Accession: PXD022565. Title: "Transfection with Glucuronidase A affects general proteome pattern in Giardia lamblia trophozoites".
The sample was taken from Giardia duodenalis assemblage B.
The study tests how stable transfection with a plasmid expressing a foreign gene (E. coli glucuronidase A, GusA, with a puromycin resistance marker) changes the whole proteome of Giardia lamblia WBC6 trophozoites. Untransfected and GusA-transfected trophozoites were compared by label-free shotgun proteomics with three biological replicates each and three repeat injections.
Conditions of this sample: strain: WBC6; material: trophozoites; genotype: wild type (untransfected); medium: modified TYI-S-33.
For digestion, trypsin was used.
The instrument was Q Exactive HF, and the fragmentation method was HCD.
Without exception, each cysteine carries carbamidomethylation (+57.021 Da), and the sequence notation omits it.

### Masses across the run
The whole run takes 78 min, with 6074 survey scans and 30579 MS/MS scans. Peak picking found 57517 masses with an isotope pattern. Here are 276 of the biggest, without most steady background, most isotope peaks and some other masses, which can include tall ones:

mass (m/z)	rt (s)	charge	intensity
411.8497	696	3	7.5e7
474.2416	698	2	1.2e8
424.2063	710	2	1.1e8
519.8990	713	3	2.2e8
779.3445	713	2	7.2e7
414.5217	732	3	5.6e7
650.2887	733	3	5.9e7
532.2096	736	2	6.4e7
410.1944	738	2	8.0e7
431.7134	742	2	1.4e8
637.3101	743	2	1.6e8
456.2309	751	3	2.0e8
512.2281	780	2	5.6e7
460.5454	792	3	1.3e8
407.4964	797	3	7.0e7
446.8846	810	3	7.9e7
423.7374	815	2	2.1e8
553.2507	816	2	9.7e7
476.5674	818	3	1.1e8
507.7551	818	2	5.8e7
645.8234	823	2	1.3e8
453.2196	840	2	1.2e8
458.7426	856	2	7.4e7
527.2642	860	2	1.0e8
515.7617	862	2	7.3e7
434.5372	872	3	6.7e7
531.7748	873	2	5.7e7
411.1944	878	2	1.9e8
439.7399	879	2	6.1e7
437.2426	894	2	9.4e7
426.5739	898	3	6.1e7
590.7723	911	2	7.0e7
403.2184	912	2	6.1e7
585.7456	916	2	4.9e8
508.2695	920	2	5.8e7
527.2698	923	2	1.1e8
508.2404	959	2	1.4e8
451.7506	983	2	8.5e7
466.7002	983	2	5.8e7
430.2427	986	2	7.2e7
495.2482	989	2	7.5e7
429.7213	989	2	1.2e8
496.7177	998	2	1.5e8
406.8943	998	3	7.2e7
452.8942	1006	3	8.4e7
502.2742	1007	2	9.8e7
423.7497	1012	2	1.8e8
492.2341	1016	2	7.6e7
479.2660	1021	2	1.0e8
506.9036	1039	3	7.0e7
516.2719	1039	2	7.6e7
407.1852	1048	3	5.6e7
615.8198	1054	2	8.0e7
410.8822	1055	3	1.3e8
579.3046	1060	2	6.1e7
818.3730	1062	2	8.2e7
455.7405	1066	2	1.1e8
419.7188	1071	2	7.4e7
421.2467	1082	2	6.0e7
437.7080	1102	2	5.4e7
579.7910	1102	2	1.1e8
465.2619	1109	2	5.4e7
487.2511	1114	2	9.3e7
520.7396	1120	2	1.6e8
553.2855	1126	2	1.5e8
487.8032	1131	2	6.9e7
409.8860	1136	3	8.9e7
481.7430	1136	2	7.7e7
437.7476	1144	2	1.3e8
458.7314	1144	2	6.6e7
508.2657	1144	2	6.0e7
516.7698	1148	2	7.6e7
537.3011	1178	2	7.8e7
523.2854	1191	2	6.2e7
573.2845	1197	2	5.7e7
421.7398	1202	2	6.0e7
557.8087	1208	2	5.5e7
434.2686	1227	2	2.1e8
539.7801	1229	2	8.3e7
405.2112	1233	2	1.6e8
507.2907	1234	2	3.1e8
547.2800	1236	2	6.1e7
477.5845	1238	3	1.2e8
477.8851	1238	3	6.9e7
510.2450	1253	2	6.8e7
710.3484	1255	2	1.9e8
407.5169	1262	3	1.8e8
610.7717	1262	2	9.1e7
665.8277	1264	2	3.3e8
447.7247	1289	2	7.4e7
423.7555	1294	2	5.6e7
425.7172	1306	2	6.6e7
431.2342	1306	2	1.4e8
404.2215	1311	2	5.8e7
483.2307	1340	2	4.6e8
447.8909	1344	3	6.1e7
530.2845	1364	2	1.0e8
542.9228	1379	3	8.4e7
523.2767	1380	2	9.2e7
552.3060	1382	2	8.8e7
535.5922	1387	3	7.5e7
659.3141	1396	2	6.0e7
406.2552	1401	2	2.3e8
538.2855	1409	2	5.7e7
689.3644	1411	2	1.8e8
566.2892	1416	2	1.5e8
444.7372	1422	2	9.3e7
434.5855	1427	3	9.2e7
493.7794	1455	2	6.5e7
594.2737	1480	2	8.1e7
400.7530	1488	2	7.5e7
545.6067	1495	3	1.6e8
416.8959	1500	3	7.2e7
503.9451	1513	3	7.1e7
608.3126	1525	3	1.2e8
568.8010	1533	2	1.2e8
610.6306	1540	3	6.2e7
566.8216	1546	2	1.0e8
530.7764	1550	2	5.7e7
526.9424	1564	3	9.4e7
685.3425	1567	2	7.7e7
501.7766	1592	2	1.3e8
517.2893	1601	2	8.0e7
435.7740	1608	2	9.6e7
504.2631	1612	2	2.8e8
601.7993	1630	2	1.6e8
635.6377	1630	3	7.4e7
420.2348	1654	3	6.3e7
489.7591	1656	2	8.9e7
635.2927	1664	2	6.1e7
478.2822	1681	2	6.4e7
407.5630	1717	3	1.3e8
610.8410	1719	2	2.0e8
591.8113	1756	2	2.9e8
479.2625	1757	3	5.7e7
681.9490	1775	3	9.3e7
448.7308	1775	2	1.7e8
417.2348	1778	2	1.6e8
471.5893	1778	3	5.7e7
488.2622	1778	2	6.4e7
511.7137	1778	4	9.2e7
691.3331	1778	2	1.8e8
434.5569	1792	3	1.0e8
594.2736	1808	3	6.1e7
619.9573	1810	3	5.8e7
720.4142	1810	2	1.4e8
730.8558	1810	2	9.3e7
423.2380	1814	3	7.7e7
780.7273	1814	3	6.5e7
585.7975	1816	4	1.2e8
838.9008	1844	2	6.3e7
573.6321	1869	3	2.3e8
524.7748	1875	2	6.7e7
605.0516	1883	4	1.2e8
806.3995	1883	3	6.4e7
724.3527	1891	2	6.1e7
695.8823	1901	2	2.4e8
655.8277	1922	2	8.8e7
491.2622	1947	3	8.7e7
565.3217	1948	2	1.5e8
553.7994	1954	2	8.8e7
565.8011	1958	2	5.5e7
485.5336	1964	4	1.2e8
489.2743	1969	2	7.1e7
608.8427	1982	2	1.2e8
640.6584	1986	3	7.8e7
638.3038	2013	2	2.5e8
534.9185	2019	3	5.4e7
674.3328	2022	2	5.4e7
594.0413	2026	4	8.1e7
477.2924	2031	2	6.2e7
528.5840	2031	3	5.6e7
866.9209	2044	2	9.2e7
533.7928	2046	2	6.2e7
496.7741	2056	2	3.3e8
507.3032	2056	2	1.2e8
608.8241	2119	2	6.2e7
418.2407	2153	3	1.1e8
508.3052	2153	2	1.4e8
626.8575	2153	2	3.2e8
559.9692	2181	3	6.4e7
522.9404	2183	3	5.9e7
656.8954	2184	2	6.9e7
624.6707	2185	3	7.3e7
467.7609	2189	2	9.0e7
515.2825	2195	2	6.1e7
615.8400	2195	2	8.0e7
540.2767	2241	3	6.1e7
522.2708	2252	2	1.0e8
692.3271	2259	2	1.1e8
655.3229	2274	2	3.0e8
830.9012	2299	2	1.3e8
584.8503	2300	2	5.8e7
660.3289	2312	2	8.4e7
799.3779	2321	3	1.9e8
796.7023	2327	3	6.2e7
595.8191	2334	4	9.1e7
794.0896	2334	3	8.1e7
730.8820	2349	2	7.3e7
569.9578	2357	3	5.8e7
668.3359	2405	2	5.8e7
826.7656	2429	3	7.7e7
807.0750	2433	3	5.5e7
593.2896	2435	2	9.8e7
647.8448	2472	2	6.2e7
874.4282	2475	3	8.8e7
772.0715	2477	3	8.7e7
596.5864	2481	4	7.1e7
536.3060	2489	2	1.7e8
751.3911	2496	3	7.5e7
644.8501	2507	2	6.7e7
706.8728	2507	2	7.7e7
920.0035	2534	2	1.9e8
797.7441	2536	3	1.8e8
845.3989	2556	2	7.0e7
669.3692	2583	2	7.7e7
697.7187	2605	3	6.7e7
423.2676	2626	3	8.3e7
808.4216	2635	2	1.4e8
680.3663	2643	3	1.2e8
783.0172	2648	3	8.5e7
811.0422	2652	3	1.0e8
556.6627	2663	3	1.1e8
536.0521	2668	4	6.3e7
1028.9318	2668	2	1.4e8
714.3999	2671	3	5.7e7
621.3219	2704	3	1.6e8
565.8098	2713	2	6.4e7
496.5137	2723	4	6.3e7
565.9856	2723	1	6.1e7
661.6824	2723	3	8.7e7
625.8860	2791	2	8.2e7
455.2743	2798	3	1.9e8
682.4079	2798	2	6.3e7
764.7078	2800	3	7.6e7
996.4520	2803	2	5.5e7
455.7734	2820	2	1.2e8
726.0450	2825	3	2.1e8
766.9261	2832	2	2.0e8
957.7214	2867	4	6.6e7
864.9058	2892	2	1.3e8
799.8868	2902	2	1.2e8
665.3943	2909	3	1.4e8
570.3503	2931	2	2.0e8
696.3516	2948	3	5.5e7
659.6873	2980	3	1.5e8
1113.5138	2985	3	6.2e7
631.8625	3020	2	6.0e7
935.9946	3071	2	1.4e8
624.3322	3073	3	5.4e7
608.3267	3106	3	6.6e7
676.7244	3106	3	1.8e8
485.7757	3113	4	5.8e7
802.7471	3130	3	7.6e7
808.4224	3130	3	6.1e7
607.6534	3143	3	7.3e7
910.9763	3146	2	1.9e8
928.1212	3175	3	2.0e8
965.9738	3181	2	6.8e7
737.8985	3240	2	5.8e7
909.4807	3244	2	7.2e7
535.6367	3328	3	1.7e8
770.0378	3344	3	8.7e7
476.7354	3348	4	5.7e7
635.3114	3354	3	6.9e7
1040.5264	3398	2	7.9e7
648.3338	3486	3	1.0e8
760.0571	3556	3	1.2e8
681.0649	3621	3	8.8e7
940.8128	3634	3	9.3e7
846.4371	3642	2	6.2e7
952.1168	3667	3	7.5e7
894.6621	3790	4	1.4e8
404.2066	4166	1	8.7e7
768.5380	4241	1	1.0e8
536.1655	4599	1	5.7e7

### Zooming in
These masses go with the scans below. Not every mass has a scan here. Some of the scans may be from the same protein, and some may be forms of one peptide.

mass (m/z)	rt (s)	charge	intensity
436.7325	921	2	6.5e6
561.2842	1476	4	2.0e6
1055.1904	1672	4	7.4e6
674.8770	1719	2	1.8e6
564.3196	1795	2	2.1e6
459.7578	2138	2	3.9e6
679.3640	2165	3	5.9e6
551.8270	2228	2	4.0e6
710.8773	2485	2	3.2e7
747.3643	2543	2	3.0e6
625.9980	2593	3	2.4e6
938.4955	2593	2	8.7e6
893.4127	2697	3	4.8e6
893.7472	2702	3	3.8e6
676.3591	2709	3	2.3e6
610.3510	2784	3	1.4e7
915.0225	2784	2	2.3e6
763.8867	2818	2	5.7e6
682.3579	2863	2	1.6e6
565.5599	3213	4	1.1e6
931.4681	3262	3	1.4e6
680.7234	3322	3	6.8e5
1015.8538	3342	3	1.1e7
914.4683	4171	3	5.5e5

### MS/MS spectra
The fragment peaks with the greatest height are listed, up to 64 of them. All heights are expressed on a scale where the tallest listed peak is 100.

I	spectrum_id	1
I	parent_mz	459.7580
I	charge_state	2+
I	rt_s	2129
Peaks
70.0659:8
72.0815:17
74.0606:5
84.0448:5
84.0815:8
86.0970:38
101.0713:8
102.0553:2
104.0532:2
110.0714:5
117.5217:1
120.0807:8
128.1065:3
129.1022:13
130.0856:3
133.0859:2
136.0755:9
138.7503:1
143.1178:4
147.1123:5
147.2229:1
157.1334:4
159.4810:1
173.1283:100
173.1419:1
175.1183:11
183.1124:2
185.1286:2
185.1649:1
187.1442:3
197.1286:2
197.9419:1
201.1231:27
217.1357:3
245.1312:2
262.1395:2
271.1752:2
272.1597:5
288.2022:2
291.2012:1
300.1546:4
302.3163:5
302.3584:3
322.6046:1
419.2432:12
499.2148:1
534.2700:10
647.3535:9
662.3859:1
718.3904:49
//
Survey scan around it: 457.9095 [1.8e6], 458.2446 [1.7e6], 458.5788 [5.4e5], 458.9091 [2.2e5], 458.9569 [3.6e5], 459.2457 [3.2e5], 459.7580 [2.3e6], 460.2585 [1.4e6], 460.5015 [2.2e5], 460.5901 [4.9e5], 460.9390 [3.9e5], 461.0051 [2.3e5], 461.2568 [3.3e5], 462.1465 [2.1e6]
Likeliest peptide: TVALDMLR
Certainty: 0.99
Peak labels:
173.1283,a2
718.3904,y6
86.0970,imm L/I
201.1231,b2
72.0815,imm V
419.2432,y3
175.1183,y1
534.2700,y4
647.3535,y5
74.0606,a1
272.1597,b3
157.1334,AL-CO internal
300.1546,ALD internal
217.1357,ML-CO internal
271.1752,y2-NH3
104.0532,imm M
288.2022,y2
183.1124,b2-H2O
185.1286,AL internal
245.1312,ML internal

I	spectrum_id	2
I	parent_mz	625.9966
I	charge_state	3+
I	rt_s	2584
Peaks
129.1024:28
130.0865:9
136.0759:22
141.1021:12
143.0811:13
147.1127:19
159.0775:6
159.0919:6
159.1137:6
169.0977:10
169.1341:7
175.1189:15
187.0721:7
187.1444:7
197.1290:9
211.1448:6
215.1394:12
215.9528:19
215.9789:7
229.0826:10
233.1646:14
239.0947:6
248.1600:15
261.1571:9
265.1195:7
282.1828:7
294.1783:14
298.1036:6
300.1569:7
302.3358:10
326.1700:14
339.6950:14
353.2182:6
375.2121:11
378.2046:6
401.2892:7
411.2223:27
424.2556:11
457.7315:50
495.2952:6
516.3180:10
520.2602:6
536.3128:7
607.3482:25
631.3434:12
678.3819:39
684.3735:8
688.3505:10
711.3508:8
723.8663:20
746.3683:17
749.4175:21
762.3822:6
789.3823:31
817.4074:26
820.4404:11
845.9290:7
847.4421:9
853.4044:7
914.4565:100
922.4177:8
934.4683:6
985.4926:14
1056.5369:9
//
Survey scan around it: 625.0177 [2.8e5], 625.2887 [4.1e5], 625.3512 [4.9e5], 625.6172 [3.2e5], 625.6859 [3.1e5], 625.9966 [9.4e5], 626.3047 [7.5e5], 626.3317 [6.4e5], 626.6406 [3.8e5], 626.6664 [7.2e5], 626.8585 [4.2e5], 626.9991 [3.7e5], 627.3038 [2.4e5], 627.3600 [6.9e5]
Likeliest peptide: AAPVEPLAAAAPADDDLLR
Certainty: 0.99
Peak labels:
914.4565,y8
457.7315,y8^2
678.3819,b7
411.2223,EPLA internal
817.4074,y7
607.3482,PVEPLA internal
749.4175,b8
746.3683,y6
175.1189,y1
985.4926,y9
326.1700,PVE internal
143.0811,b2
631.3434,y5
424.2556,PLAAA internal
516.3180,y4
1056.5369,y10
401.2892,y3
282.1828,PLA internal
353.2182,PLAA internal
520.2602,y10-NH3^2
495.2952,PLAAAA internal

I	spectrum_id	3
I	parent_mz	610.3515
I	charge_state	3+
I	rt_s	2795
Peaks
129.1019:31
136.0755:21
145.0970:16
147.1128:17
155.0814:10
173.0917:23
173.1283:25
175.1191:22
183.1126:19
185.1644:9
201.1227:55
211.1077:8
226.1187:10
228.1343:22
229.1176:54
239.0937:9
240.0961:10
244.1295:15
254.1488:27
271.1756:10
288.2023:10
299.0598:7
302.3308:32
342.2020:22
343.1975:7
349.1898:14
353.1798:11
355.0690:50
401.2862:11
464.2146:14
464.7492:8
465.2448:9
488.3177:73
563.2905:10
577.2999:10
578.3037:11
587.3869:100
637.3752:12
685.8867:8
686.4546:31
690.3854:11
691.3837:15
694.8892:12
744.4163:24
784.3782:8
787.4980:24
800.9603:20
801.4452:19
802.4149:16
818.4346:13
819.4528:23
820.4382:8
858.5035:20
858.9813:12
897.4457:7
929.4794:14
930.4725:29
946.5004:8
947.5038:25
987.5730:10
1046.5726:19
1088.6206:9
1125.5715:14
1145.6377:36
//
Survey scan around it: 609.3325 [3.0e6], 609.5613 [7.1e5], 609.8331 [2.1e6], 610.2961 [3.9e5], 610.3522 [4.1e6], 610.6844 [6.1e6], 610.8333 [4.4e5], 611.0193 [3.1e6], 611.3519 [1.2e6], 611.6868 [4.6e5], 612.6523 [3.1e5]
Likeliest peptide: IDIVDKGTEATVVSILR
Certainty: 0.99
Peak labels:
587.3869,y5
488.3177,y4
201.1227,a2
229.1176,b2
1145.6377,y11
686.4546,y6
744.4163,y14^2
787.4980,y7
819.4528,b16-NH3^2
173.0917,AT internal
175.1191,y1
342.2020,b3
800.9603,y15^2
145.0970,AT-CO internal
244.1295,DK internal
1125.5715,b11-H2O
637.3752,y12^2
694.8892,y13^2
401.2862,y3
987.5730,y9
155.0814,AT-H2O internal
288.2023,y2
563.2905,b11-H2O^2
271.1756,y2-NH3
1088.6206,y10
685.8867,y13-H2O^2
211.1077,b2-H2O
343.1975,VDK internal

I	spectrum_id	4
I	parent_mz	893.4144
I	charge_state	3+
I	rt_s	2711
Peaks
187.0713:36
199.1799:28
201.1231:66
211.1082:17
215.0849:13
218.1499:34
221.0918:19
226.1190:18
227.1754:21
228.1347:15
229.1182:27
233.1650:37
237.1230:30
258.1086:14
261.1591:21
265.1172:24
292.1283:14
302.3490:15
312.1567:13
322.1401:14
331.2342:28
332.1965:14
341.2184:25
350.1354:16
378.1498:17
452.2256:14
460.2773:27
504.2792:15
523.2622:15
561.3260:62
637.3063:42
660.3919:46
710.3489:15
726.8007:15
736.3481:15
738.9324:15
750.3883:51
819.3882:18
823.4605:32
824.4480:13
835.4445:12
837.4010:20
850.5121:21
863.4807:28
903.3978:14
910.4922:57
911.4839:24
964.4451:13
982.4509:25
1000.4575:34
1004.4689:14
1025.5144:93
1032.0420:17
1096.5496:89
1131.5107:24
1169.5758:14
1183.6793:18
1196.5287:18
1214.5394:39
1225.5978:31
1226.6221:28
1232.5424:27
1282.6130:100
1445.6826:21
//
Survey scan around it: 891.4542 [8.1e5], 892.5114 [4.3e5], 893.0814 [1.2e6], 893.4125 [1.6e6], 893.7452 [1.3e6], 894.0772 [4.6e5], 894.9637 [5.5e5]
Likeliest peptide: EVTDKYTYMTYGEADSYVTELAK with an M+1 precursor
Certainty: 0.99
Peak labels:
1282.6130,y12
1025.5144,y9
1096.5496,y10
201.1231,a2
561.3260,y5
910.4922,y8
660.3919,y6
1214.5394,b10-H2O
187.0713,GE internal
1000.4575,b8
218.1499,y2
823.4605,y7
1225.5978,y11
237.1230,YT-CO internal
331.2342,y3
229.1182,b2
460.2773,y4
1232.5424,b10
982.4509,b8-H2O
1131.5107,b9
265.1172,YT internal
1445.6826,y13
837.4010,b7
221.0918,YG internal
819.3882,b7-H2O
211.1082,b2-H2O
350.1354,YGE internal
736.3481,b6
322.1401,TYG internal
258.1086,GEA internal
312.1567,b3-H2O

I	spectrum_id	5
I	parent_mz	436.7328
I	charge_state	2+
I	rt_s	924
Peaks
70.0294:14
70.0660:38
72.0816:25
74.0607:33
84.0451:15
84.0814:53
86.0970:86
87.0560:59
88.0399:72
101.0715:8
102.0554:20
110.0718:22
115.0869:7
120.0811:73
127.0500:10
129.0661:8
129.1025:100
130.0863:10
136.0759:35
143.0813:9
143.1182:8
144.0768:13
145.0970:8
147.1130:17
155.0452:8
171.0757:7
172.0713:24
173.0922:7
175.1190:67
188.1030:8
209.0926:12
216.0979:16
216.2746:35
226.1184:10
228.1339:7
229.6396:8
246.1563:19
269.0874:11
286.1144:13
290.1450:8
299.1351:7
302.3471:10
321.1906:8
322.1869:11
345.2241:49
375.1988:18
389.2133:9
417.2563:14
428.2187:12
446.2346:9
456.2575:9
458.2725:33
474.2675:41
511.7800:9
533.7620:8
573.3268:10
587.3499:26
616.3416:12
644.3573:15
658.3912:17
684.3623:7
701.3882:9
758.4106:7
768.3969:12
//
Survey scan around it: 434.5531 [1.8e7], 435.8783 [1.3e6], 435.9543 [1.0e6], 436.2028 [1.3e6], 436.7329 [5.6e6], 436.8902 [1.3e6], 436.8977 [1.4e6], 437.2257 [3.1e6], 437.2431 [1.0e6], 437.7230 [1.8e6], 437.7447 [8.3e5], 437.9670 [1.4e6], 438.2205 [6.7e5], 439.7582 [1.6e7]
Likeliest peptide: NGNLEVAR
Certainty: 0.99
Peak labels:
86.0970,imm L/I
175.1190,y1
87.0560,a1
345.2241,y3
474.2675,y4
587.3499,y5
72.0816,imm V
172.0713,b2
102.0554,imm E
246.1563,y2
84.0451,imm E-H2O
144.0768,a2
286.1144,b3
428.2187,prec-NH3^2
269.0874,b3-NH3
701.3882,y6
456.2575,y4-H2O
155.0452,b2-NH3
758.4106,y7
684.3623,y6-NH3

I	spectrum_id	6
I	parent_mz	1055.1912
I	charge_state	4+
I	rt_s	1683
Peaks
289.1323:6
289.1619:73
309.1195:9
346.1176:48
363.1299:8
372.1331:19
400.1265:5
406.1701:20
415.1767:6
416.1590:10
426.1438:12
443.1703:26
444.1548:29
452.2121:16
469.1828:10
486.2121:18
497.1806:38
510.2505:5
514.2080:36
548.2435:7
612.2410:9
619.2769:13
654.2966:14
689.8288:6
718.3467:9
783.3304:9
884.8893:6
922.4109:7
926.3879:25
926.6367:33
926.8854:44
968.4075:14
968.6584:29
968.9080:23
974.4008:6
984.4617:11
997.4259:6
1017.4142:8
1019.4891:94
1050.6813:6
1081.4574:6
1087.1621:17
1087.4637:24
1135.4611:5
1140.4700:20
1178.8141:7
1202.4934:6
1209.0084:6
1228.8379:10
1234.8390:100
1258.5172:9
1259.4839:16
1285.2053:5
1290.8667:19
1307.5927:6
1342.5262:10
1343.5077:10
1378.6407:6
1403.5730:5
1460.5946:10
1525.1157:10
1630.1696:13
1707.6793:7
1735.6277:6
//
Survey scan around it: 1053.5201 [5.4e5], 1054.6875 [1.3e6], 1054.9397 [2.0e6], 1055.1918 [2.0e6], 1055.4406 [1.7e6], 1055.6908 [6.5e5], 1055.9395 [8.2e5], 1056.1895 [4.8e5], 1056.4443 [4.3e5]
Likeliest peptide: ACNPAPADCPIENCQTCSSDKATCEACKPGFVASGDNR with an M+2 precursor
Certainty: 0.98
Peak labels:
1234.8390,y33^3
1019.4891,y10
289.1619,y2
346.1176,b3
497.1806,b5-NH3
514.2080,b5
968.6584,y35^4 isotope
444.1548,PADC internal
443.1703,b4
968.9080,y35^4 2nd isotope
1140.4700,y30^3
372.1331,CNP internal
1290.8667,y35^3
486.2121,a5
452.2121,PAPAD internal
968.4075,y35^4
619.2769,y6
1630.1696,y29^2
426.1438,b4-NH3
984.4617,y18^2
1460.5946,y26^2
1525.1157,y27^2
1258.5172,y34^3
718.3467,y7
612.2410,PAPADC internal
1178.8141,y31^3
548.2435,y5
689.8288,y13^2
1378.6407,y13
1209.0084,y22^2
415.1767,a4
1202.4934,y32^3
289.1323,CK internal
884.8893,y16^2
1307.5927,y12
1403.5730,y25^2
510.2505,y10^2

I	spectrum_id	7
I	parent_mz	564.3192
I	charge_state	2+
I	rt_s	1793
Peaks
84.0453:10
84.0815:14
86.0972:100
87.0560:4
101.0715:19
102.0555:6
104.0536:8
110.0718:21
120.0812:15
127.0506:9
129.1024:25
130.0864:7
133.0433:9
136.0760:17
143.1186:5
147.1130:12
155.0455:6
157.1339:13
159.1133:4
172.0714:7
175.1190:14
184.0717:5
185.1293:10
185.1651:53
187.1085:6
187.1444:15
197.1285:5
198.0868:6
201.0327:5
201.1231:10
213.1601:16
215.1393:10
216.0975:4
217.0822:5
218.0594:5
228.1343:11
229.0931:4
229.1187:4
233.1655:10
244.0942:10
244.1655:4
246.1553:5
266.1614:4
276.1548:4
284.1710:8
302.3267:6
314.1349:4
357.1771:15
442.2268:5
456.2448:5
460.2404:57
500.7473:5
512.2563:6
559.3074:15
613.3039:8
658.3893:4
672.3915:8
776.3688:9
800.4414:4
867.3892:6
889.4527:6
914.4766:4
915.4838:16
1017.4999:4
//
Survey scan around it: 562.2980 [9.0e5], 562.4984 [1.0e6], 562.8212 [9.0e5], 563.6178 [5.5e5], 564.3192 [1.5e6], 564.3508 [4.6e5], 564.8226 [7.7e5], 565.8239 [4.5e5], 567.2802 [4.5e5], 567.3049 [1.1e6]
Likeliest peptide: VLDQLVPSEK
Certainty: 0.99
Peak labels:
86.0972,imm L/I
460.2404,y4
185.1651,a2
129.1024,y1-H2O
101.0715,imm Q
213.1601,b2
915.4838,y8
559.3074,y5
357.1771,LDQ internal
84.0815,imm K-NH3
147.1130,y1
84.0453,imm E-H2O
244.0942,DQ internal
201.1231,LD-CO internal
672.3915,y6
130.0864,y1-NH3
102.0555,imm E
442.2268,y4-H2O
197.1285,VP internal
456.2448,b4
217.0822,SE internal
314.1349,PSE internal
229.1187,LD internal
216.0975,DQ-CO internal
800.4414,y7
276.1548,y2
Another precursor seems to contribute: GNTNSVVQLYTHEAR (3+), giving b2 172.0714, y1 175.1190, y2 246.1553, y4 512.2563, y5 613.3039, y6 776.3688, y7 889.4527

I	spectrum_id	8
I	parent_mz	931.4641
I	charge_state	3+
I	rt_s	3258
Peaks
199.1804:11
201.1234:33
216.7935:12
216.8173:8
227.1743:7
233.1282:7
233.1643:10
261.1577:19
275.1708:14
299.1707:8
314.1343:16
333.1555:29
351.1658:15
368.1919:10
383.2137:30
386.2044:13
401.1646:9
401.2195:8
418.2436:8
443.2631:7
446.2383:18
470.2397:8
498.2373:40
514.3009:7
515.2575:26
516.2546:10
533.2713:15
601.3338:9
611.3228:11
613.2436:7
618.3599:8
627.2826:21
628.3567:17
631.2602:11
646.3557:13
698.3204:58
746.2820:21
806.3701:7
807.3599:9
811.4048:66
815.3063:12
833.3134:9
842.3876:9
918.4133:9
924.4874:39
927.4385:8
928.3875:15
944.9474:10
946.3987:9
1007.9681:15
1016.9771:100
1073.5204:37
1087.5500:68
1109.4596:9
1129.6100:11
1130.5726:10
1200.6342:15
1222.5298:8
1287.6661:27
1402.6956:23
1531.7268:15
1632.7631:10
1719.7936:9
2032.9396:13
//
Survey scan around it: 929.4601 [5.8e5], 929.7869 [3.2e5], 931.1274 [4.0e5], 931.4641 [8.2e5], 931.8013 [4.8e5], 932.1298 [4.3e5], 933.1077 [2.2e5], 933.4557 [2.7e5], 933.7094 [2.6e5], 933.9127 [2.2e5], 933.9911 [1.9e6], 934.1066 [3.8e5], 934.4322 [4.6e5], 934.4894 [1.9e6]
Likeliest peptide: SIGQFIIPTDSTEDSIYILAEDHAR with an M+1 precursor
Certainty: 0.99
Peak labels:
1016.9771,y18^2
1087.5500,y9
811.4048,y7
698.3204,y6
498.2373,y4
924.4874,y8
1073.5204,y19^2
201.1234,b2
383.2137,y3
333.1555,GQF internal
1287.6661,y11
515.2575,b5-H2O
1402.6956,y12
627.2826,y5
261.1577,FI internal
446.2383,IGQF internal
314.1343,PTD internal
1007.9681,y18-H2O^2
533.2713,b5
1531.7268,y13
1200.6342,y10
646.3557,b6
2032.9396,y18
386.2044,b4
631.2602,PTDSTE internal
199.1804,II-CO internal
233.1643,FI-CO internal
368.1919,b4-H2O
401.1646,PTDS internal
299.1707,IGQ internal
618.3599,a6
227.1743,II internal

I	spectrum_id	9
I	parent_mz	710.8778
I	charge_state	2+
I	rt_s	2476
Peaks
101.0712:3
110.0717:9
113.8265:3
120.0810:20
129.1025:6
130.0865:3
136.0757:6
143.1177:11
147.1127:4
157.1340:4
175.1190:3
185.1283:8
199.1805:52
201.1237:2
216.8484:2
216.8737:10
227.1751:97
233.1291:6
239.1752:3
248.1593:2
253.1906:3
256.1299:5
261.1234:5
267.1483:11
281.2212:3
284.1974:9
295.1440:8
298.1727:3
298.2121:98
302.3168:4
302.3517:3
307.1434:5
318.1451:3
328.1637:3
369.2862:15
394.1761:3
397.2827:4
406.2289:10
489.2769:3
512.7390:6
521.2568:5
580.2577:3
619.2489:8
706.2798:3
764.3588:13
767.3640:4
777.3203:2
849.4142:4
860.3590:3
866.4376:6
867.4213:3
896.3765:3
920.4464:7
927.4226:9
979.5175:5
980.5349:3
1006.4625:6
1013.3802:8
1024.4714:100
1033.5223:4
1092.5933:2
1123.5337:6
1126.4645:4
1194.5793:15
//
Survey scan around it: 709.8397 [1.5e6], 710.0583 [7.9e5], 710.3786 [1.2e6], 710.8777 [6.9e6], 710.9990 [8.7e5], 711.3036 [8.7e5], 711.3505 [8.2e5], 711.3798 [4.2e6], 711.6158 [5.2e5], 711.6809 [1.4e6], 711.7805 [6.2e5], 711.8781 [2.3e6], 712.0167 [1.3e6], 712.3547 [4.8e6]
Likeliest peptide: ILAVPYGWDSATK
Certainty: 0.85
Alternatives: LLAVPYGWDSATK, 0.15
These differ only by I and L, which have the same mass.
Peak labels (first sequence):
1024.4714,y9
298.2121,b3
227.1751,b2
199.1805,a2
369.2862,a4
1194.5793,y11
764.3588,y7
406.2289,y4
284.1974,LAV internal
927.4226,y8
619.2489,PYGWD internal
185.1283,LA internal
136.0757,imm Y
1123.5337,y10
1006.4625,y9-H2O
233.1291,PY-CO internal
129.1025,y1-H2O
512.7390,y9^2
521.2568,y5
261.1234,PY internal
147.1127,y1
397.2827,b4
157.1340,LA-CO internal
318.1451,PYG internal
130.0865,y1-NH3
706.2798,PYGWDS internal
248.1593,y2

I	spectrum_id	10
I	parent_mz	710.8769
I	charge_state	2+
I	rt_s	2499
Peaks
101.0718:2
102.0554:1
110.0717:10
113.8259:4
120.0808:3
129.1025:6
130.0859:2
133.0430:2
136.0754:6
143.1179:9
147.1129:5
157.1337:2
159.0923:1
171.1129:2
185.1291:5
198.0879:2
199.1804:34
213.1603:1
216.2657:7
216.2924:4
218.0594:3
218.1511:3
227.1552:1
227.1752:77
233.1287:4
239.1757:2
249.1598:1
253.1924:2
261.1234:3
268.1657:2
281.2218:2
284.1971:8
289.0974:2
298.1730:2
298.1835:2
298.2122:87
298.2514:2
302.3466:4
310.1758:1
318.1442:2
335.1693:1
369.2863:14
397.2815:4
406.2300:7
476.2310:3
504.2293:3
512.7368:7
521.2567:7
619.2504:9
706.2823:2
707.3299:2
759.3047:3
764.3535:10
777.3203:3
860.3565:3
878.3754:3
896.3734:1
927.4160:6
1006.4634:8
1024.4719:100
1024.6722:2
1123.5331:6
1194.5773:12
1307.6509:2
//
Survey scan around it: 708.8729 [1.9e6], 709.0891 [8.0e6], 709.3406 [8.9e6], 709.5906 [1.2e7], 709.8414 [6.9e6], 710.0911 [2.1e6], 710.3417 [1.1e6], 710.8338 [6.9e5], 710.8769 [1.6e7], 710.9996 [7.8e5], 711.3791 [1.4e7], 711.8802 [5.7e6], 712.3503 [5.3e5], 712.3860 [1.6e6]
The same precursor as scan 9 and at about the same time. The peaks in common include scan 9's y4, y5, y7, y8, y9, y9^2, y10 and y11.
Likeliest peptide: ILAVPYGWDSATK
Certainty: 0.85
Alternatives: LLAVPYGWDSATK, 0.15
These differ only by I and L, which have the same mass.
Peak labels (first sequence):
1024.4719,y9
298.2122,b3
227.1752,b2
199.1804,a2
369.2863,a4
1194.5773,y11
764.3535,y7
619.2504,PYGWD internal
143.1179,AV-CO internal
1006.4634,y9-H2O
284.1971,LAV internal
521.2567,y5
406.2300,y4
512.7368,y9^2
927.4160,y8
136.0754,imm Y
129.1025,y1-H2O
1123.5331,y10
147.1129,y1
185.1291,LA internal
397.2815,b4
233.1287,PY-CO internal
504.2293,y5-NH3
261.1234,PY internal
157.1337,LA-CO internal
318.1442,PYG internal
706.2823,PYGWDS internal
707.3299,y6
130.0859,y1-NH3
171.1129,AV internal
1307.6509,y12
268.1657,AVP internal
159.0923,imm W

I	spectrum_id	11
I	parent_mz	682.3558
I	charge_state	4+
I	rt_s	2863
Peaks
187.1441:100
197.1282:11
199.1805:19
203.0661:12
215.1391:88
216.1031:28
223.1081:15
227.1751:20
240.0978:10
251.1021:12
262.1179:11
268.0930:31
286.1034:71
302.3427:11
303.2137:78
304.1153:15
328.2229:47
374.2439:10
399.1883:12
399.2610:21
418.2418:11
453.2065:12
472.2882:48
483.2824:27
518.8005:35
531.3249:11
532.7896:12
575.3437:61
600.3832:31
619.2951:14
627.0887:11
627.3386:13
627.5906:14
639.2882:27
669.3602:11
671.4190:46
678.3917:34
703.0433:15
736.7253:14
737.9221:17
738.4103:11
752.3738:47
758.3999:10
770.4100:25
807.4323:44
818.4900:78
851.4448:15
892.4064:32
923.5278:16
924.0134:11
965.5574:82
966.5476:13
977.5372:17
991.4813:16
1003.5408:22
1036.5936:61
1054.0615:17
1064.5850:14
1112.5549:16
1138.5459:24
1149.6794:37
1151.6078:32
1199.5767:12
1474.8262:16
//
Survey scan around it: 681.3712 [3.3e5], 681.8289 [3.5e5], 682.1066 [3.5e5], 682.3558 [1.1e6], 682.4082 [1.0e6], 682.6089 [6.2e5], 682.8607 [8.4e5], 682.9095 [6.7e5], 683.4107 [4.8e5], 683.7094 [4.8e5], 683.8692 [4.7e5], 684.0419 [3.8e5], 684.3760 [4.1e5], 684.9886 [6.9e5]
Likeliest peptide: DSTLTTTCGSVKPIISSGIEFIDKR with an M+1 precursor
Certainty: 0.99
Peak labels:
303.2137,y2
286.1034,b3-H2O
807.4323,y6
678.3917,y5
1151.6078,y10
770.4100,y21^3
1003.5408,y18^2
977.5372,y8
1054.0615,y19^2
737.9221,y13^2
1474.8262,y13
923.5278,y17^2
304.1153,b3
703.0433,y19^3
619.2951,b6
1064.5850,y9
736.7253,y20^3
203.0661,b2
532.7896,y9^2
399.1883,b4-H2O
531.3249,y4
669.3602,y18^3
418.2418,y3

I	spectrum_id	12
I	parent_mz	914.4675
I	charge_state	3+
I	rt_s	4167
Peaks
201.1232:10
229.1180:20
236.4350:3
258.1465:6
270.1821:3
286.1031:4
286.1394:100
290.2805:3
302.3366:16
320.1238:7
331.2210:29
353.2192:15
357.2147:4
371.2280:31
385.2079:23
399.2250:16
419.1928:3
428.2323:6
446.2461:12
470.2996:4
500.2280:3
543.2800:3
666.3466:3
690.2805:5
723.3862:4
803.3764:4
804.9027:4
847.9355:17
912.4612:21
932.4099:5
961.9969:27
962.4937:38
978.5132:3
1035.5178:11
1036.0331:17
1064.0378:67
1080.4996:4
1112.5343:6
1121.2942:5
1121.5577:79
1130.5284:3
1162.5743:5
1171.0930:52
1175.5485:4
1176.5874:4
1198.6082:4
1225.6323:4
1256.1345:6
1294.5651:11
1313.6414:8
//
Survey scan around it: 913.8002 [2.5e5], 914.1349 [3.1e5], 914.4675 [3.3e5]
Likeliest peptide: IDGLVDGFVESYLALVESTVADDRR with an M+2 precursor
Certainty: 0.99
Peak labels:
286.1394,b3
1121.5577,y20^2
1064.0378,y19^2
1171.0930,y21^2
962.4937,y17^2 isotope
371.2280,a4
331.2210,y2
961.9969,y17^2
385.2079,DGLV internal
912.4612,y16^2
229.1180,b2
847.9355,y15^2
399.2250,b4
446.2461,y3
1035.5178,y18^2
201.1232,a2
1313.6414,y24^2
320.1238,DGF internal
1256.1345,y23^2
1112.5343,y20-H2O^2
258.1465,a3
428.2323,y3-H2O
1162.5743,y21-NH3^2
1130.5284,y10-NH3
666.3466,y12^2
419.1928,VDGF internal
270.1821,GLV internal

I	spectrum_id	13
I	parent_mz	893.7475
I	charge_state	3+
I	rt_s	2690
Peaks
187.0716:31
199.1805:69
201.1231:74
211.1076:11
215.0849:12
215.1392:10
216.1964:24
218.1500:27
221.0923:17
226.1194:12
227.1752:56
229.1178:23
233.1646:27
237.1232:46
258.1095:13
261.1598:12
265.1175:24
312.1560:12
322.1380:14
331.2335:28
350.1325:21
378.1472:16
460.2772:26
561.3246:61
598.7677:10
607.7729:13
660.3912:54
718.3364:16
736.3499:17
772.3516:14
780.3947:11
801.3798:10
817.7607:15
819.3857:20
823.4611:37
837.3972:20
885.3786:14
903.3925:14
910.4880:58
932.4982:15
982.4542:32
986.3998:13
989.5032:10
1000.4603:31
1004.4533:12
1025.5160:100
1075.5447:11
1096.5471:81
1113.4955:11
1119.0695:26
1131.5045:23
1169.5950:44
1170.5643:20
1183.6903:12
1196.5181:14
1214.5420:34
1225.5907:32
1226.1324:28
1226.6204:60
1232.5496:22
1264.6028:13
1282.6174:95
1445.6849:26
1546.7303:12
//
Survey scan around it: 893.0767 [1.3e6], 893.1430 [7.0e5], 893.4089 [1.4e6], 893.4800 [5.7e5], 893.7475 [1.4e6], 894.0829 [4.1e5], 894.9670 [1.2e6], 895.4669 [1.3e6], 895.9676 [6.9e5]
Likeliest peptide: EVTDKYTYMTYGEADSYVTELAK with an M+2 precursor
Certainty: 0.99
Peak labels:
1025.5160,y9
1282.6174,y12
1096.5471,y10
201.1231,a2
561.3246,y5
910.4880,y8
660.3912,y6
237.1232,YT-CO internal
823.4611,y7
1214.5420,b10-H2O
1225.5907,y11
982.4542,b8-H2O
187.0716,GE internal
1000.4603,b8
331.2335,y3
218.1500,y2
1445.6849,y13
460.2772,y4
265.1175,YT internal
1131.5045,b9
229.1178,b2
1232.5496,b10
350.1325,YGE internal
819.3857,b7-H2O
837.3972,b7
221.0923,YG internal
736.3499,b6
718.3364,b6-H2O
322.1380,TYG internal
1264.6028,y12-H2O
258.1095,GEA internal
607.7729,b10-H2O^2
1546.7303,y14
312.1560,b3-H2O
1113.4955,b9-H2O
211.1076,b2-H2O

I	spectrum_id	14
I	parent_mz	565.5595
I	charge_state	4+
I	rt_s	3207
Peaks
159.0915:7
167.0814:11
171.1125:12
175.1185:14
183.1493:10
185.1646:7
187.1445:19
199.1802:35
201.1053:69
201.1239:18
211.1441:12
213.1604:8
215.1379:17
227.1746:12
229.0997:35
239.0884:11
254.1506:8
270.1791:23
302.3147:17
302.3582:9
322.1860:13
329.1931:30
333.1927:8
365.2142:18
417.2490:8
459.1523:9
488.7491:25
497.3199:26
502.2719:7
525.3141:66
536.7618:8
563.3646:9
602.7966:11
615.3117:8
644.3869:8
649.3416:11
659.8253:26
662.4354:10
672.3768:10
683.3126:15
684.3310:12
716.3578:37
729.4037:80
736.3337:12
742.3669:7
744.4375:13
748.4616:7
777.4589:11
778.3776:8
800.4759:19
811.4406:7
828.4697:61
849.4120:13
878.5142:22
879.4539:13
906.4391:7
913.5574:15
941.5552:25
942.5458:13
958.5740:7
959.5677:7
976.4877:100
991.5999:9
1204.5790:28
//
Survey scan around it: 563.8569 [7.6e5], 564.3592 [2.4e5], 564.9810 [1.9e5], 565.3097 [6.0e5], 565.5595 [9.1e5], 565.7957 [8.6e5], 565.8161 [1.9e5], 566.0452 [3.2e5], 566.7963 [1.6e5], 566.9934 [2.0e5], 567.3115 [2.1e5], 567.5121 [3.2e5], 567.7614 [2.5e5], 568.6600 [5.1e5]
Likeliest peptide: RTAPVFGVIIPMPTEFHAFK with an M+1 precursor
Certainty: 0.99
Peak labels:
976.4877,y8
729.4037,b7
201.1053,PM-CO internal
525.3141,b5
828.4697,b8
199.1802,II-CO internal
229.0997,PM internal
329.1931,b3
1204.5790,y10
497.3199,a5
941.5552,b9
488.7491,y8^2
270.1791,GVI internal
800.4759,a8
365.2142,y3
913.5574,a9
683.3126,PTEFHA internal
227.1746,II internal
211.1441,IP internal
649.3416,y5
602.7966,y10^2
183.1493,IP-CO internal
672.3768,b6
417.2490,FGVI internal
213.1604,VI internal
778.3776,y6
644.3869,a6
254.1506,b5-H2O^2
502.2719,y4
185.1646,VI-CO internal
811.4406,b8-NH3

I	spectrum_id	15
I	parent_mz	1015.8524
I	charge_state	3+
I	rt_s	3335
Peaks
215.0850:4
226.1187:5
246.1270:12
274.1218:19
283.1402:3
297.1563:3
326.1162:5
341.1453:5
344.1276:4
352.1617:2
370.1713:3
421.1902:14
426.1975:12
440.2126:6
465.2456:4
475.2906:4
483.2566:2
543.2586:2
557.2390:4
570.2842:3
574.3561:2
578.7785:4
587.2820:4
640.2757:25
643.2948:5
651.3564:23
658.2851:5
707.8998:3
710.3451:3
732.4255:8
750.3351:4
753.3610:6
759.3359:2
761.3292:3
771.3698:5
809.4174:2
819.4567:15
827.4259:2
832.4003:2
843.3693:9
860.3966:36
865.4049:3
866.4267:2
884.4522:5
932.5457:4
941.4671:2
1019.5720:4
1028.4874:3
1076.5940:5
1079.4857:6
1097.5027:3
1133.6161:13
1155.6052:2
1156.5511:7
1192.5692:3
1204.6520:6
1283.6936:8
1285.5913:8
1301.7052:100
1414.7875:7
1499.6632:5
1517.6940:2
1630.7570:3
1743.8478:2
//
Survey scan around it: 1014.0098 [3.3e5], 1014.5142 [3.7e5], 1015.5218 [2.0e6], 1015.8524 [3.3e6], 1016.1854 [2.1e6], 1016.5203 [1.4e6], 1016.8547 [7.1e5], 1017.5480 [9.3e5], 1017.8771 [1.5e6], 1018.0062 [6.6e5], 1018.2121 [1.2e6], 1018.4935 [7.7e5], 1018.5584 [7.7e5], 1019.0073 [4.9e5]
Likeliest peptide: CIFPENVPAGAEMTLIPAGGSISGTVNTLK with an M+1 precursor
Certainty: 0.90
Peak labels:
1301.7052,y14
860.3966,b7
651.3564,y14^2
274.1218,b2
819.4567,y8
421.1902,b3
1133.6161,y12
246.1270,a2
426.1975,PAGAE internal
843.3693,b7-NH3
732.4255,y7
1285.5913,b12
1283.6936,y14-H2O
1156.5511,b11
1414.7875,y15
440.2126,PENV internal
1204.6520,y13
1499.6632,b14-H2O
1076.5940,y11
226.1187,PAG internal
341.1453,PEN internal
475.2906,y4
932.5457,y9
1019.5720,y10
557.2390,PAGAEM internal
297.1563,PAGA internal
761.3292,b6
283.1402,PAGG internal
707.8998,y15^2
1028.4874,b9
1630.7570,b15
370.1713,PAGGS internal
574.3561,y5
832.4003,a7
1743.8478,b16
483.2566,PAGGSI internal

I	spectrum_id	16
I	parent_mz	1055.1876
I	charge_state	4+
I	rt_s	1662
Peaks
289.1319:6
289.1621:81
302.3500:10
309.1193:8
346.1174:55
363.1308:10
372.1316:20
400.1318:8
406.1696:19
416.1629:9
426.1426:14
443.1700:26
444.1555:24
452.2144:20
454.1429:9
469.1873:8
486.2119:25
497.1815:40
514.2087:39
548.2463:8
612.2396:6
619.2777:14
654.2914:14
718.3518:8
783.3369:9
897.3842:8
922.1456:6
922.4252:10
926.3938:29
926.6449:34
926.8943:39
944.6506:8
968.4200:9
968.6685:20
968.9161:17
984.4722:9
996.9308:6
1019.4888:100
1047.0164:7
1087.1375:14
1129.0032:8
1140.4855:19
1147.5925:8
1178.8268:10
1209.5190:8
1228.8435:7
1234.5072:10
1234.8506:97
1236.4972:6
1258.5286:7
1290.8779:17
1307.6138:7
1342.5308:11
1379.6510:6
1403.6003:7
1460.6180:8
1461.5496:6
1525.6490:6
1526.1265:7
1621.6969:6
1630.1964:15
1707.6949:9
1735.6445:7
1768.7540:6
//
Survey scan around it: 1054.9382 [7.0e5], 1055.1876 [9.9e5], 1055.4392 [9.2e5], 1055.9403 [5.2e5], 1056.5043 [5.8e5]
Likeliest peptide: ACNPAPADCPIENCQTCSSDKATCEACKPGFVASGDNR with an M+2 precursor
Certainty: 0.90
Peak labels:
1019.4888,y10
1234.8506,y33^3
289.1621,y2
346.1174,b3
497.1815,b5-NH3
514.2087,b5
443.1700,b4
486.2119,a5
444.1555,PADC internal
452.2144,PAPAD internal
372.1316,CNP internal
1140.4855,y30^3
1290.8779,y35^3
1630.1964,y29^2
654.2914,PADCPI internal
426.1426,b4-NH3
1087.1375,y29^3
619.2777,y6
922.4252,y9
1178.8268,y31^3
984.4722,y18^2
718.3518,y7
548.2463,y5
1147.5925,y11
1129.0032,y21^2
1460.6180,y26^2
1307.6138,y12
1403.6003,y25^2
1258.5286,y34^3
289.1319,CK internal
1768.7540,y16
1621.6969,y29-NH3^2

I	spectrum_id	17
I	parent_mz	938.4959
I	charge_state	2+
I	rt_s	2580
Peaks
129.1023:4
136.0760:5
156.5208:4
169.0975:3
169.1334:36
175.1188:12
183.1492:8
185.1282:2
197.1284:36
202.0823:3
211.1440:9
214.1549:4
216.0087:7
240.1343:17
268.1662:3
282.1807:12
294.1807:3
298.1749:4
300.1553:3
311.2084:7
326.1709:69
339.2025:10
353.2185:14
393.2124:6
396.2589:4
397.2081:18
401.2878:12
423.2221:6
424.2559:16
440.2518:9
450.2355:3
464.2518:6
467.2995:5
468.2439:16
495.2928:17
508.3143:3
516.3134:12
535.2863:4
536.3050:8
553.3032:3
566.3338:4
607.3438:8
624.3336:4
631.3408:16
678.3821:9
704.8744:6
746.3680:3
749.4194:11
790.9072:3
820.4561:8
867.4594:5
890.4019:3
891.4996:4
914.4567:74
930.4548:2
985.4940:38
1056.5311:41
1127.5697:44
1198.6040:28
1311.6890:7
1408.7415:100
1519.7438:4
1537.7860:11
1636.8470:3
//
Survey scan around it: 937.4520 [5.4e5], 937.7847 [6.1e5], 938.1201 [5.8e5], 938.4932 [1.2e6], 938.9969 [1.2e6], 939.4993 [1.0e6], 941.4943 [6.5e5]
The same neutral mass as scan 2, at another charge and at about the same time. Recurring here: that scan's y1, y3, y4, y5, y6, y8, y9 and y10.
Likeliest peptide: AAPVEPLAAAAPADDDLLR
Certainty: 0.99
Peak labels:
1408.7415,y14
914.4567,y8
326.1709,PVE internal
1127.5697,y11
1056.5311,y10
985.4940,y9
197.1284,PV internal
169.1334,PV-CO internal
1198.6040,y12
397.2081,APVE internal
240.1343,b3
495.2928,PLAAAA internal
468.2439,b5
424.2559,PLAAA internal
631.3408,y5
353.2185,PLAA internal
401.2878,y3
282.1807,PLA internal
516.3134,y4
175.1188,y1
1537.7860,y15
749.4194,b8
339.2025,b4
211.1440,PL internal
440.2518,a5
678.3821,b7
536.3050,PVEPL internal
607.3438,PVEPLA internal
183.1492,PL-CO internal
820.4561,b9
1311.6890,y13
311.2084,a4
704.8744,y14^2
423.2221,PVEP internal
867.4594,y17^2
891.4996,b10
268.1662,APV internal
450.2355,b5-H2O
1636.8470,y16
746.3680,y6
169.0975,AP internal
185.1282,LA internal

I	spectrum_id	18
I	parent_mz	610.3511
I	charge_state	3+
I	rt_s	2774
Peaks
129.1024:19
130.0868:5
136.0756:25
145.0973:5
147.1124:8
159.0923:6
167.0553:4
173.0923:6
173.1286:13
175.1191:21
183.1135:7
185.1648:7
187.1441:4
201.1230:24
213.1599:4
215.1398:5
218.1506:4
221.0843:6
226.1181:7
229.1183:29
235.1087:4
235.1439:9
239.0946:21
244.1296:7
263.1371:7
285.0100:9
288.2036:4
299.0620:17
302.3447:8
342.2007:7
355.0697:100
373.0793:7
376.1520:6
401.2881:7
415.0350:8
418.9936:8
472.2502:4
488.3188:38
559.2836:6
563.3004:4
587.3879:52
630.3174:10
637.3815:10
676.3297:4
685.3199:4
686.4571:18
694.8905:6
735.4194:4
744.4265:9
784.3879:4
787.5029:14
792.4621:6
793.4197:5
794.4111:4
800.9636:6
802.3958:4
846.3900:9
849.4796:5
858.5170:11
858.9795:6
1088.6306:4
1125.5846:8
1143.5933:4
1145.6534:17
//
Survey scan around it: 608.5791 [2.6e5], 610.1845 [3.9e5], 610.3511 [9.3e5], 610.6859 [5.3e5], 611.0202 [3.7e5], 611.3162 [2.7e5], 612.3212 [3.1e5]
Same precursor as scan 3 and at about the same time. Shared peaks include that scan's y6, y7, y10, y11, y12^2, y13^2, y14^2 and y15^2.
Likeliest peptide: IDIVDKGTEATVVSILR
Certainty: 0.99
Peak labels:
587.3879,y5
488.3188,y4
229.1183,b2
201.1230,a2
175.1191,y1
686.4571,y6
1145.6534,y11
787.5029,y7
637.3815,y12^2
744.4265,y14^2
1125.5846,b11-H2O
244.1296,DK internal
342.2007,b3
401.2881,y3
185.1648,IV-CO internal
792.4621,y15-NH3^2
800.9636,y15^2
173.0923,AT internal
694.8905,y13^2
145.0973,AT-CO internal
849.4796,y16-H2O^2
1088.6306,y10
1143.5933,b11
213.1599,IV internal
735.4194,y14-H2O^2
288.2036,y2

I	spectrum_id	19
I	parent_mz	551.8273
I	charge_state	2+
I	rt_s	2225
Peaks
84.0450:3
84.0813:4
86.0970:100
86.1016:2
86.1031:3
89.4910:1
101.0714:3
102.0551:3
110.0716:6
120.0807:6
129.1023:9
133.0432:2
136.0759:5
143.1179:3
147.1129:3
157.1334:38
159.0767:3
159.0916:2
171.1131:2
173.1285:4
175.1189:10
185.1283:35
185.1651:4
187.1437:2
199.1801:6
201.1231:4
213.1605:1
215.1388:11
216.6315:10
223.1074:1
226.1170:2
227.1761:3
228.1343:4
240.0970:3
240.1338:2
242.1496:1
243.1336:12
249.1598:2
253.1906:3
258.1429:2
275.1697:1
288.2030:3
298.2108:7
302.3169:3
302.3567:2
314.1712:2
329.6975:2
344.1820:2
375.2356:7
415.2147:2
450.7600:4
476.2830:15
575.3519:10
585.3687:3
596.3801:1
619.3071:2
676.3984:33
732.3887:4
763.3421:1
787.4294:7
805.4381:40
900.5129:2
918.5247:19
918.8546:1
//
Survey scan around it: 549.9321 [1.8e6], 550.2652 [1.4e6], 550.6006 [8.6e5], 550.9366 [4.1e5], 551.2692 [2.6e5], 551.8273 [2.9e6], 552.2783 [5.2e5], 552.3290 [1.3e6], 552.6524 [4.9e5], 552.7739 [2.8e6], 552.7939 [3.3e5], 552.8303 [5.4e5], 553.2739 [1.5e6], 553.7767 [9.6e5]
Likeliest peptide: ALIETVTSLR
Certainty: 0.99
Peak labels:
86.0970,imm L/I
805.4381,y7
157.1334,a2
185.1283,b2
676.3984,y6
918.5247,y8
476.2830,y4
243.1336,IE internal
215.1388,IE-CO internal
175.1189,y1
575.3519,y5
375.2356,y3
787.4294,y7-H2O
298.2108,b3
199.1801,LI-CO internal
450.7600,y8-H2O^2
173.1285,TV-CO internal
201.1231,TV internal
288.2030,y2
84.0450,imm E-H2O
102.0551,imm E
227.1761,LI internal
329.6975,y6-H2O^2
900.5129,y8-H2O
344.1820,IET internal

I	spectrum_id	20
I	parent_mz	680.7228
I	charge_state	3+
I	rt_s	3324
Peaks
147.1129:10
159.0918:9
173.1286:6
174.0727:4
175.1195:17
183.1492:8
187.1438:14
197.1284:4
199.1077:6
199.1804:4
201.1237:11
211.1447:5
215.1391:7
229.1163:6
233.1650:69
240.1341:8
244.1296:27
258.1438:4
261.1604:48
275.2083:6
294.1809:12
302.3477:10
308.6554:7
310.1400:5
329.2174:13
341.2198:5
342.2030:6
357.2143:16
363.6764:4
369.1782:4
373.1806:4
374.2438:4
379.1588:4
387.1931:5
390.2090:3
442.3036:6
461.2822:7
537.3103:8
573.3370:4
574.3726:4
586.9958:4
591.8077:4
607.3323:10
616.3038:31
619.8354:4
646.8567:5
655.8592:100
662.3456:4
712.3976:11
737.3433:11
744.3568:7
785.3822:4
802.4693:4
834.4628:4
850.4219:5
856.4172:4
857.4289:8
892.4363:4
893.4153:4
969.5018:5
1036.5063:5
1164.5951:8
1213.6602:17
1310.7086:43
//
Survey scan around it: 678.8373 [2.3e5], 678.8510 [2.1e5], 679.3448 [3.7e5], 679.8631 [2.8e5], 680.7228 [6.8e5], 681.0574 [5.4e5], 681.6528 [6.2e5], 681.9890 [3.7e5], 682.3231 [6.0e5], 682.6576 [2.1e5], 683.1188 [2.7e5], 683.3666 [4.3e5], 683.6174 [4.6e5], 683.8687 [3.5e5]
Likeliest peptide: FLLSGVLPPDQAIDIWKK
Certainty: 0.99
Peak labels:
655.8592,y11^2
233.1650,a2
261.1604,b2
1310.7086,y11
244.1296,SGV internal
1213.6602,y10
357.2143,LSGV internal
712.3976,y12^2
201.1237,LS internal
147.1129,y1
607.3323,y10^2
159.0918,imm W
240.1341,LSG-H2O internal
183.1492,LP-CO internal
461.2822,b4
229.1163,ID internal
173.1286,LS-CO internal
275.2083,y2
342.2030,IDI internal
646.8567,y11-H2O^2
211.1447,LP internal
310.1400,PPD internal
258.1438,LSG internal
574.3726,y4
374.2438,b3

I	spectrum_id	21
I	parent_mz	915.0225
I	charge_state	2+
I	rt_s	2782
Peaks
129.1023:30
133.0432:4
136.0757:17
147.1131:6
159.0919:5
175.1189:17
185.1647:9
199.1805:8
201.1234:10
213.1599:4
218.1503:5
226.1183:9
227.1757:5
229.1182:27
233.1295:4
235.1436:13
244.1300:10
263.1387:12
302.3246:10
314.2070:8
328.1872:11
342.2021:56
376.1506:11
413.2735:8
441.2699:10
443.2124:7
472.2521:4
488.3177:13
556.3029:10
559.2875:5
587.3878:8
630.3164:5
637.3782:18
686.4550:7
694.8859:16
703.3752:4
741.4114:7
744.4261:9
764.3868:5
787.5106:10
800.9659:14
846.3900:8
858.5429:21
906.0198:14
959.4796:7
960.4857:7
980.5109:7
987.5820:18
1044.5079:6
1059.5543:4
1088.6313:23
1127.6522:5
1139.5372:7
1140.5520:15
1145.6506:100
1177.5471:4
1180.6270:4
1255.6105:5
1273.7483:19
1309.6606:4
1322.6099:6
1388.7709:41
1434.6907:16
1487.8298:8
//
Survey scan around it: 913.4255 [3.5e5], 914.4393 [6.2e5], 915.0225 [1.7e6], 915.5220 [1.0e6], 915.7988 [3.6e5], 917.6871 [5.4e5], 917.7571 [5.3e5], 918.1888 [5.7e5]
The same neutral mass as scan 18, in a different charge state and at about the same time. The peaks in common include that scan's y6, y7, y10, y11, y12^2, y13^2, y14^2 and y15^2.
Likeliest peptide: IDIVDKGTEATVVSILR
Certainty: 0.99
Peak labels:
1145.6506,y11
342.2021,b3
1388.7709,y13
229.1182,b2
1088.6313,y10
858.5429,y8
1273.7483,y12
987.5820,y9
637.3782,y12^2
175.1189,y1
694.8859,y13^2
800.9659,y15^2
906.0198,prec-H2O^2
488.3177,y4
328.1872,DIV internal
787.5106,y7
441.2699,b4
244.1300,DK internal
556.3029,b5
201.1234,a2
744.4261,y14^2
185.1647,IV-CO internal
587.3878,y5
1487.8298,y14
199.1805,IL-CO internal
413.2735,a4
314.2070,a3
741.4114,b7
443.2124,DIVD internal
686.4550,y6
227.1757,IL internal
213.1599,IV internal

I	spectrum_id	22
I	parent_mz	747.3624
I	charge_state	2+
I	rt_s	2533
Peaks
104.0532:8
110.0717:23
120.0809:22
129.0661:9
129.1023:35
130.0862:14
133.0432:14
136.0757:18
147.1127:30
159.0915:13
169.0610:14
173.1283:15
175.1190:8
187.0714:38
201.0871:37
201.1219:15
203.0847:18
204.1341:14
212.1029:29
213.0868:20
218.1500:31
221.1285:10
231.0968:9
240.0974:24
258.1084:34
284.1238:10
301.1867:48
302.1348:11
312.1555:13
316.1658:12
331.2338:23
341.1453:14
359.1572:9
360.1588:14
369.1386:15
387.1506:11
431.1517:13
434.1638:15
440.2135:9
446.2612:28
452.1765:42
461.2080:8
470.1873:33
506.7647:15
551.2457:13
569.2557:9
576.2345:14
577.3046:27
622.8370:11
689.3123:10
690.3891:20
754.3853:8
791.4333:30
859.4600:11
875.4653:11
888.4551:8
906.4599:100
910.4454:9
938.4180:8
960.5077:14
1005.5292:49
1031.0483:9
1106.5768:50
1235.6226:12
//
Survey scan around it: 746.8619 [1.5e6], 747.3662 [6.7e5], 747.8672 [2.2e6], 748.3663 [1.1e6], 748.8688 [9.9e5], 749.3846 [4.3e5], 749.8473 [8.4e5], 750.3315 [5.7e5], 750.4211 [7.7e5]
Likeliest peptide: EGAETVDTLMDIAK with an M+1 precursor
Certainty: 0.99
Peak labels:
906.4599,y8
1106.5768,y10
1005.5292,y9
187.0714,b2
201.0871,AE internal
129.1023,y1-H2O
258.1084,b3
470.1873,b5-H2O
218.1500,y2
791.4333,y7
147.1127,y1
446.2612,y4
577.3046,y5
240.0974,b3-H2O
331.2338,y3
690.3891,y6
213.0868,ET-H2O internal
369.1386,b4-H2O
201.1219,y2-NH3
130.0862,y1-NH3
169.0610,b2-H2O
360.1588,LMD internal
1235.6226,y11
302.1348,AET internal
387.1506,b4
284.1238,AET-H2O internal
129.0661,GA internal
231.0968,ET internal
569.2557,b6-H2O
359.1572,a4
888.4551,y8-H2O
104.0532,imm M
461.2080,DTLM internal

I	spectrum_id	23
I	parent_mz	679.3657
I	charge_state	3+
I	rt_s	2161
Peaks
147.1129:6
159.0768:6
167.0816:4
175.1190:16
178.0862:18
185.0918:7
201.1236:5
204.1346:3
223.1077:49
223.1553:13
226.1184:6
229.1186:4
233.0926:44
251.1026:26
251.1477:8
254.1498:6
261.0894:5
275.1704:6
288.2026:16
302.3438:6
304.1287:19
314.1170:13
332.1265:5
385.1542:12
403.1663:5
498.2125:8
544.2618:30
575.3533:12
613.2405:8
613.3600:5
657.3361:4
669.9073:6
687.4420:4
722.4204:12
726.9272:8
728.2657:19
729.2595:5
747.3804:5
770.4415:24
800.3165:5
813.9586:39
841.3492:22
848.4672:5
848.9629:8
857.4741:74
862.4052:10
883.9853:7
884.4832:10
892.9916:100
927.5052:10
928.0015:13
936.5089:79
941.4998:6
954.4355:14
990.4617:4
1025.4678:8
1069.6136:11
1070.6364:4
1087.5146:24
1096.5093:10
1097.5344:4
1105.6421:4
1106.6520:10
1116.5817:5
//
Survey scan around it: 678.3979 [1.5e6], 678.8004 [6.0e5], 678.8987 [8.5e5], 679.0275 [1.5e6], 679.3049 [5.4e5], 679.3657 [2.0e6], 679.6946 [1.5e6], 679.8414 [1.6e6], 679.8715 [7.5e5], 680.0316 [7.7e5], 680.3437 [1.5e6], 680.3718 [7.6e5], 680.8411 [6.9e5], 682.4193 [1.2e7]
Likeliest peptide: YSASSSNIRPLHFTVLSR with an M+1 precursor
Certainty: 0.99
Peak labels:
892.9916,y16^2
936.5089,y17^2
857.4741,y15^2
223.1077,a2
233.0926,b2-H2O
813.9586,y14^2
251.1026,b2
770.4415,y13^2
304.1287,b3-H2O
175.1190,y1
928.0015,y17-NH3^2
575.3533,y5
722.4204,y6
1069.6136,y9
927.5052,y17-H2O^2
884.4832,y16-NH3^2
848.9629,y15-NH3^2
726.9272,y12^2
883.9853,y16-H2O^2
159.0768,SA internal
669.9073,y11^2
613.3600,y10^2
848.4672,y15-H2O^2
201.1236,TV internal
657.3361,b12^2

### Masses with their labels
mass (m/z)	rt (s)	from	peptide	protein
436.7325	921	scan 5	NGNLEVAR	-
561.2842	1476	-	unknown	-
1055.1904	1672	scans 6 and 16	ACNPAPADCPIENCQTCSSDKATCEACKPGFVASGDNR with an M+2 precursor	-
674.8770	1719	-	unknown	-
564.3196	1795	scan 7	VLDQLVPSEK	-
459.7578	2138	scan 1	TVALDMLR	-
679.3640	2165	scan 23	YSASSSNIRPLHFTVLSR with an M+1 precursor	-
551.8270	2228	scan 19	ALIETVTSLR	-
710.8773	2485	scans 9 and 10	ILAVPYGWDSATK	Uncharacterized protein (A0A132NYB0)
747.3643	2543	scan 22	EGAETVDTLMDIAK with an M+1 precursor	-
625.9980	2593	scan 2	AAPVEPLAAAAPADDDLLR	-
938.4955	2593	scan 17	AAPVEPLAAAAPADDDLLR	-
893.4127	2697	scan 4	EVTDKYTYMTYGEADSYVTELAK with an M+1 precursor	-
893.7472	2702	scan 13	EVTDKYTYMTYGEADSYVTELAK with an M+2 precursor	-
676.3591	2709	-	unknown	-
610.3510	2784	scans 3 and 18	IDIVDKGTEATVVSILR	-
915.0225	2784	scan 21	IDIVDKGTEATVVSILR	-
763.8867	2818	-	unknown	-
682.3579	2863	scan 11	DSTLTTTCGSVKPIISSGIEFIDKR with an M+1 precursor	-
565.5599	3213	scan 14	RTAPVFGVIIPMPTEFHAFK with an M+1 precursor	-
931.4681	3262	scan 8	SIGQFIIPTDSTEDSIYILAEDHAR with an M+1 precursor	-
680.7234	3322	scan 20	FLLSGVLPPDQAIDIWKK	-
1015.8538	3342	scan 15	CIFPENVPAGAEMTLIPAGGSISGTVNTLK with an M+1 precursor	-
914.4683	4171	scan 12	IDGLVDGFVESYLALVESTVADDRR with an M+2 precursor	-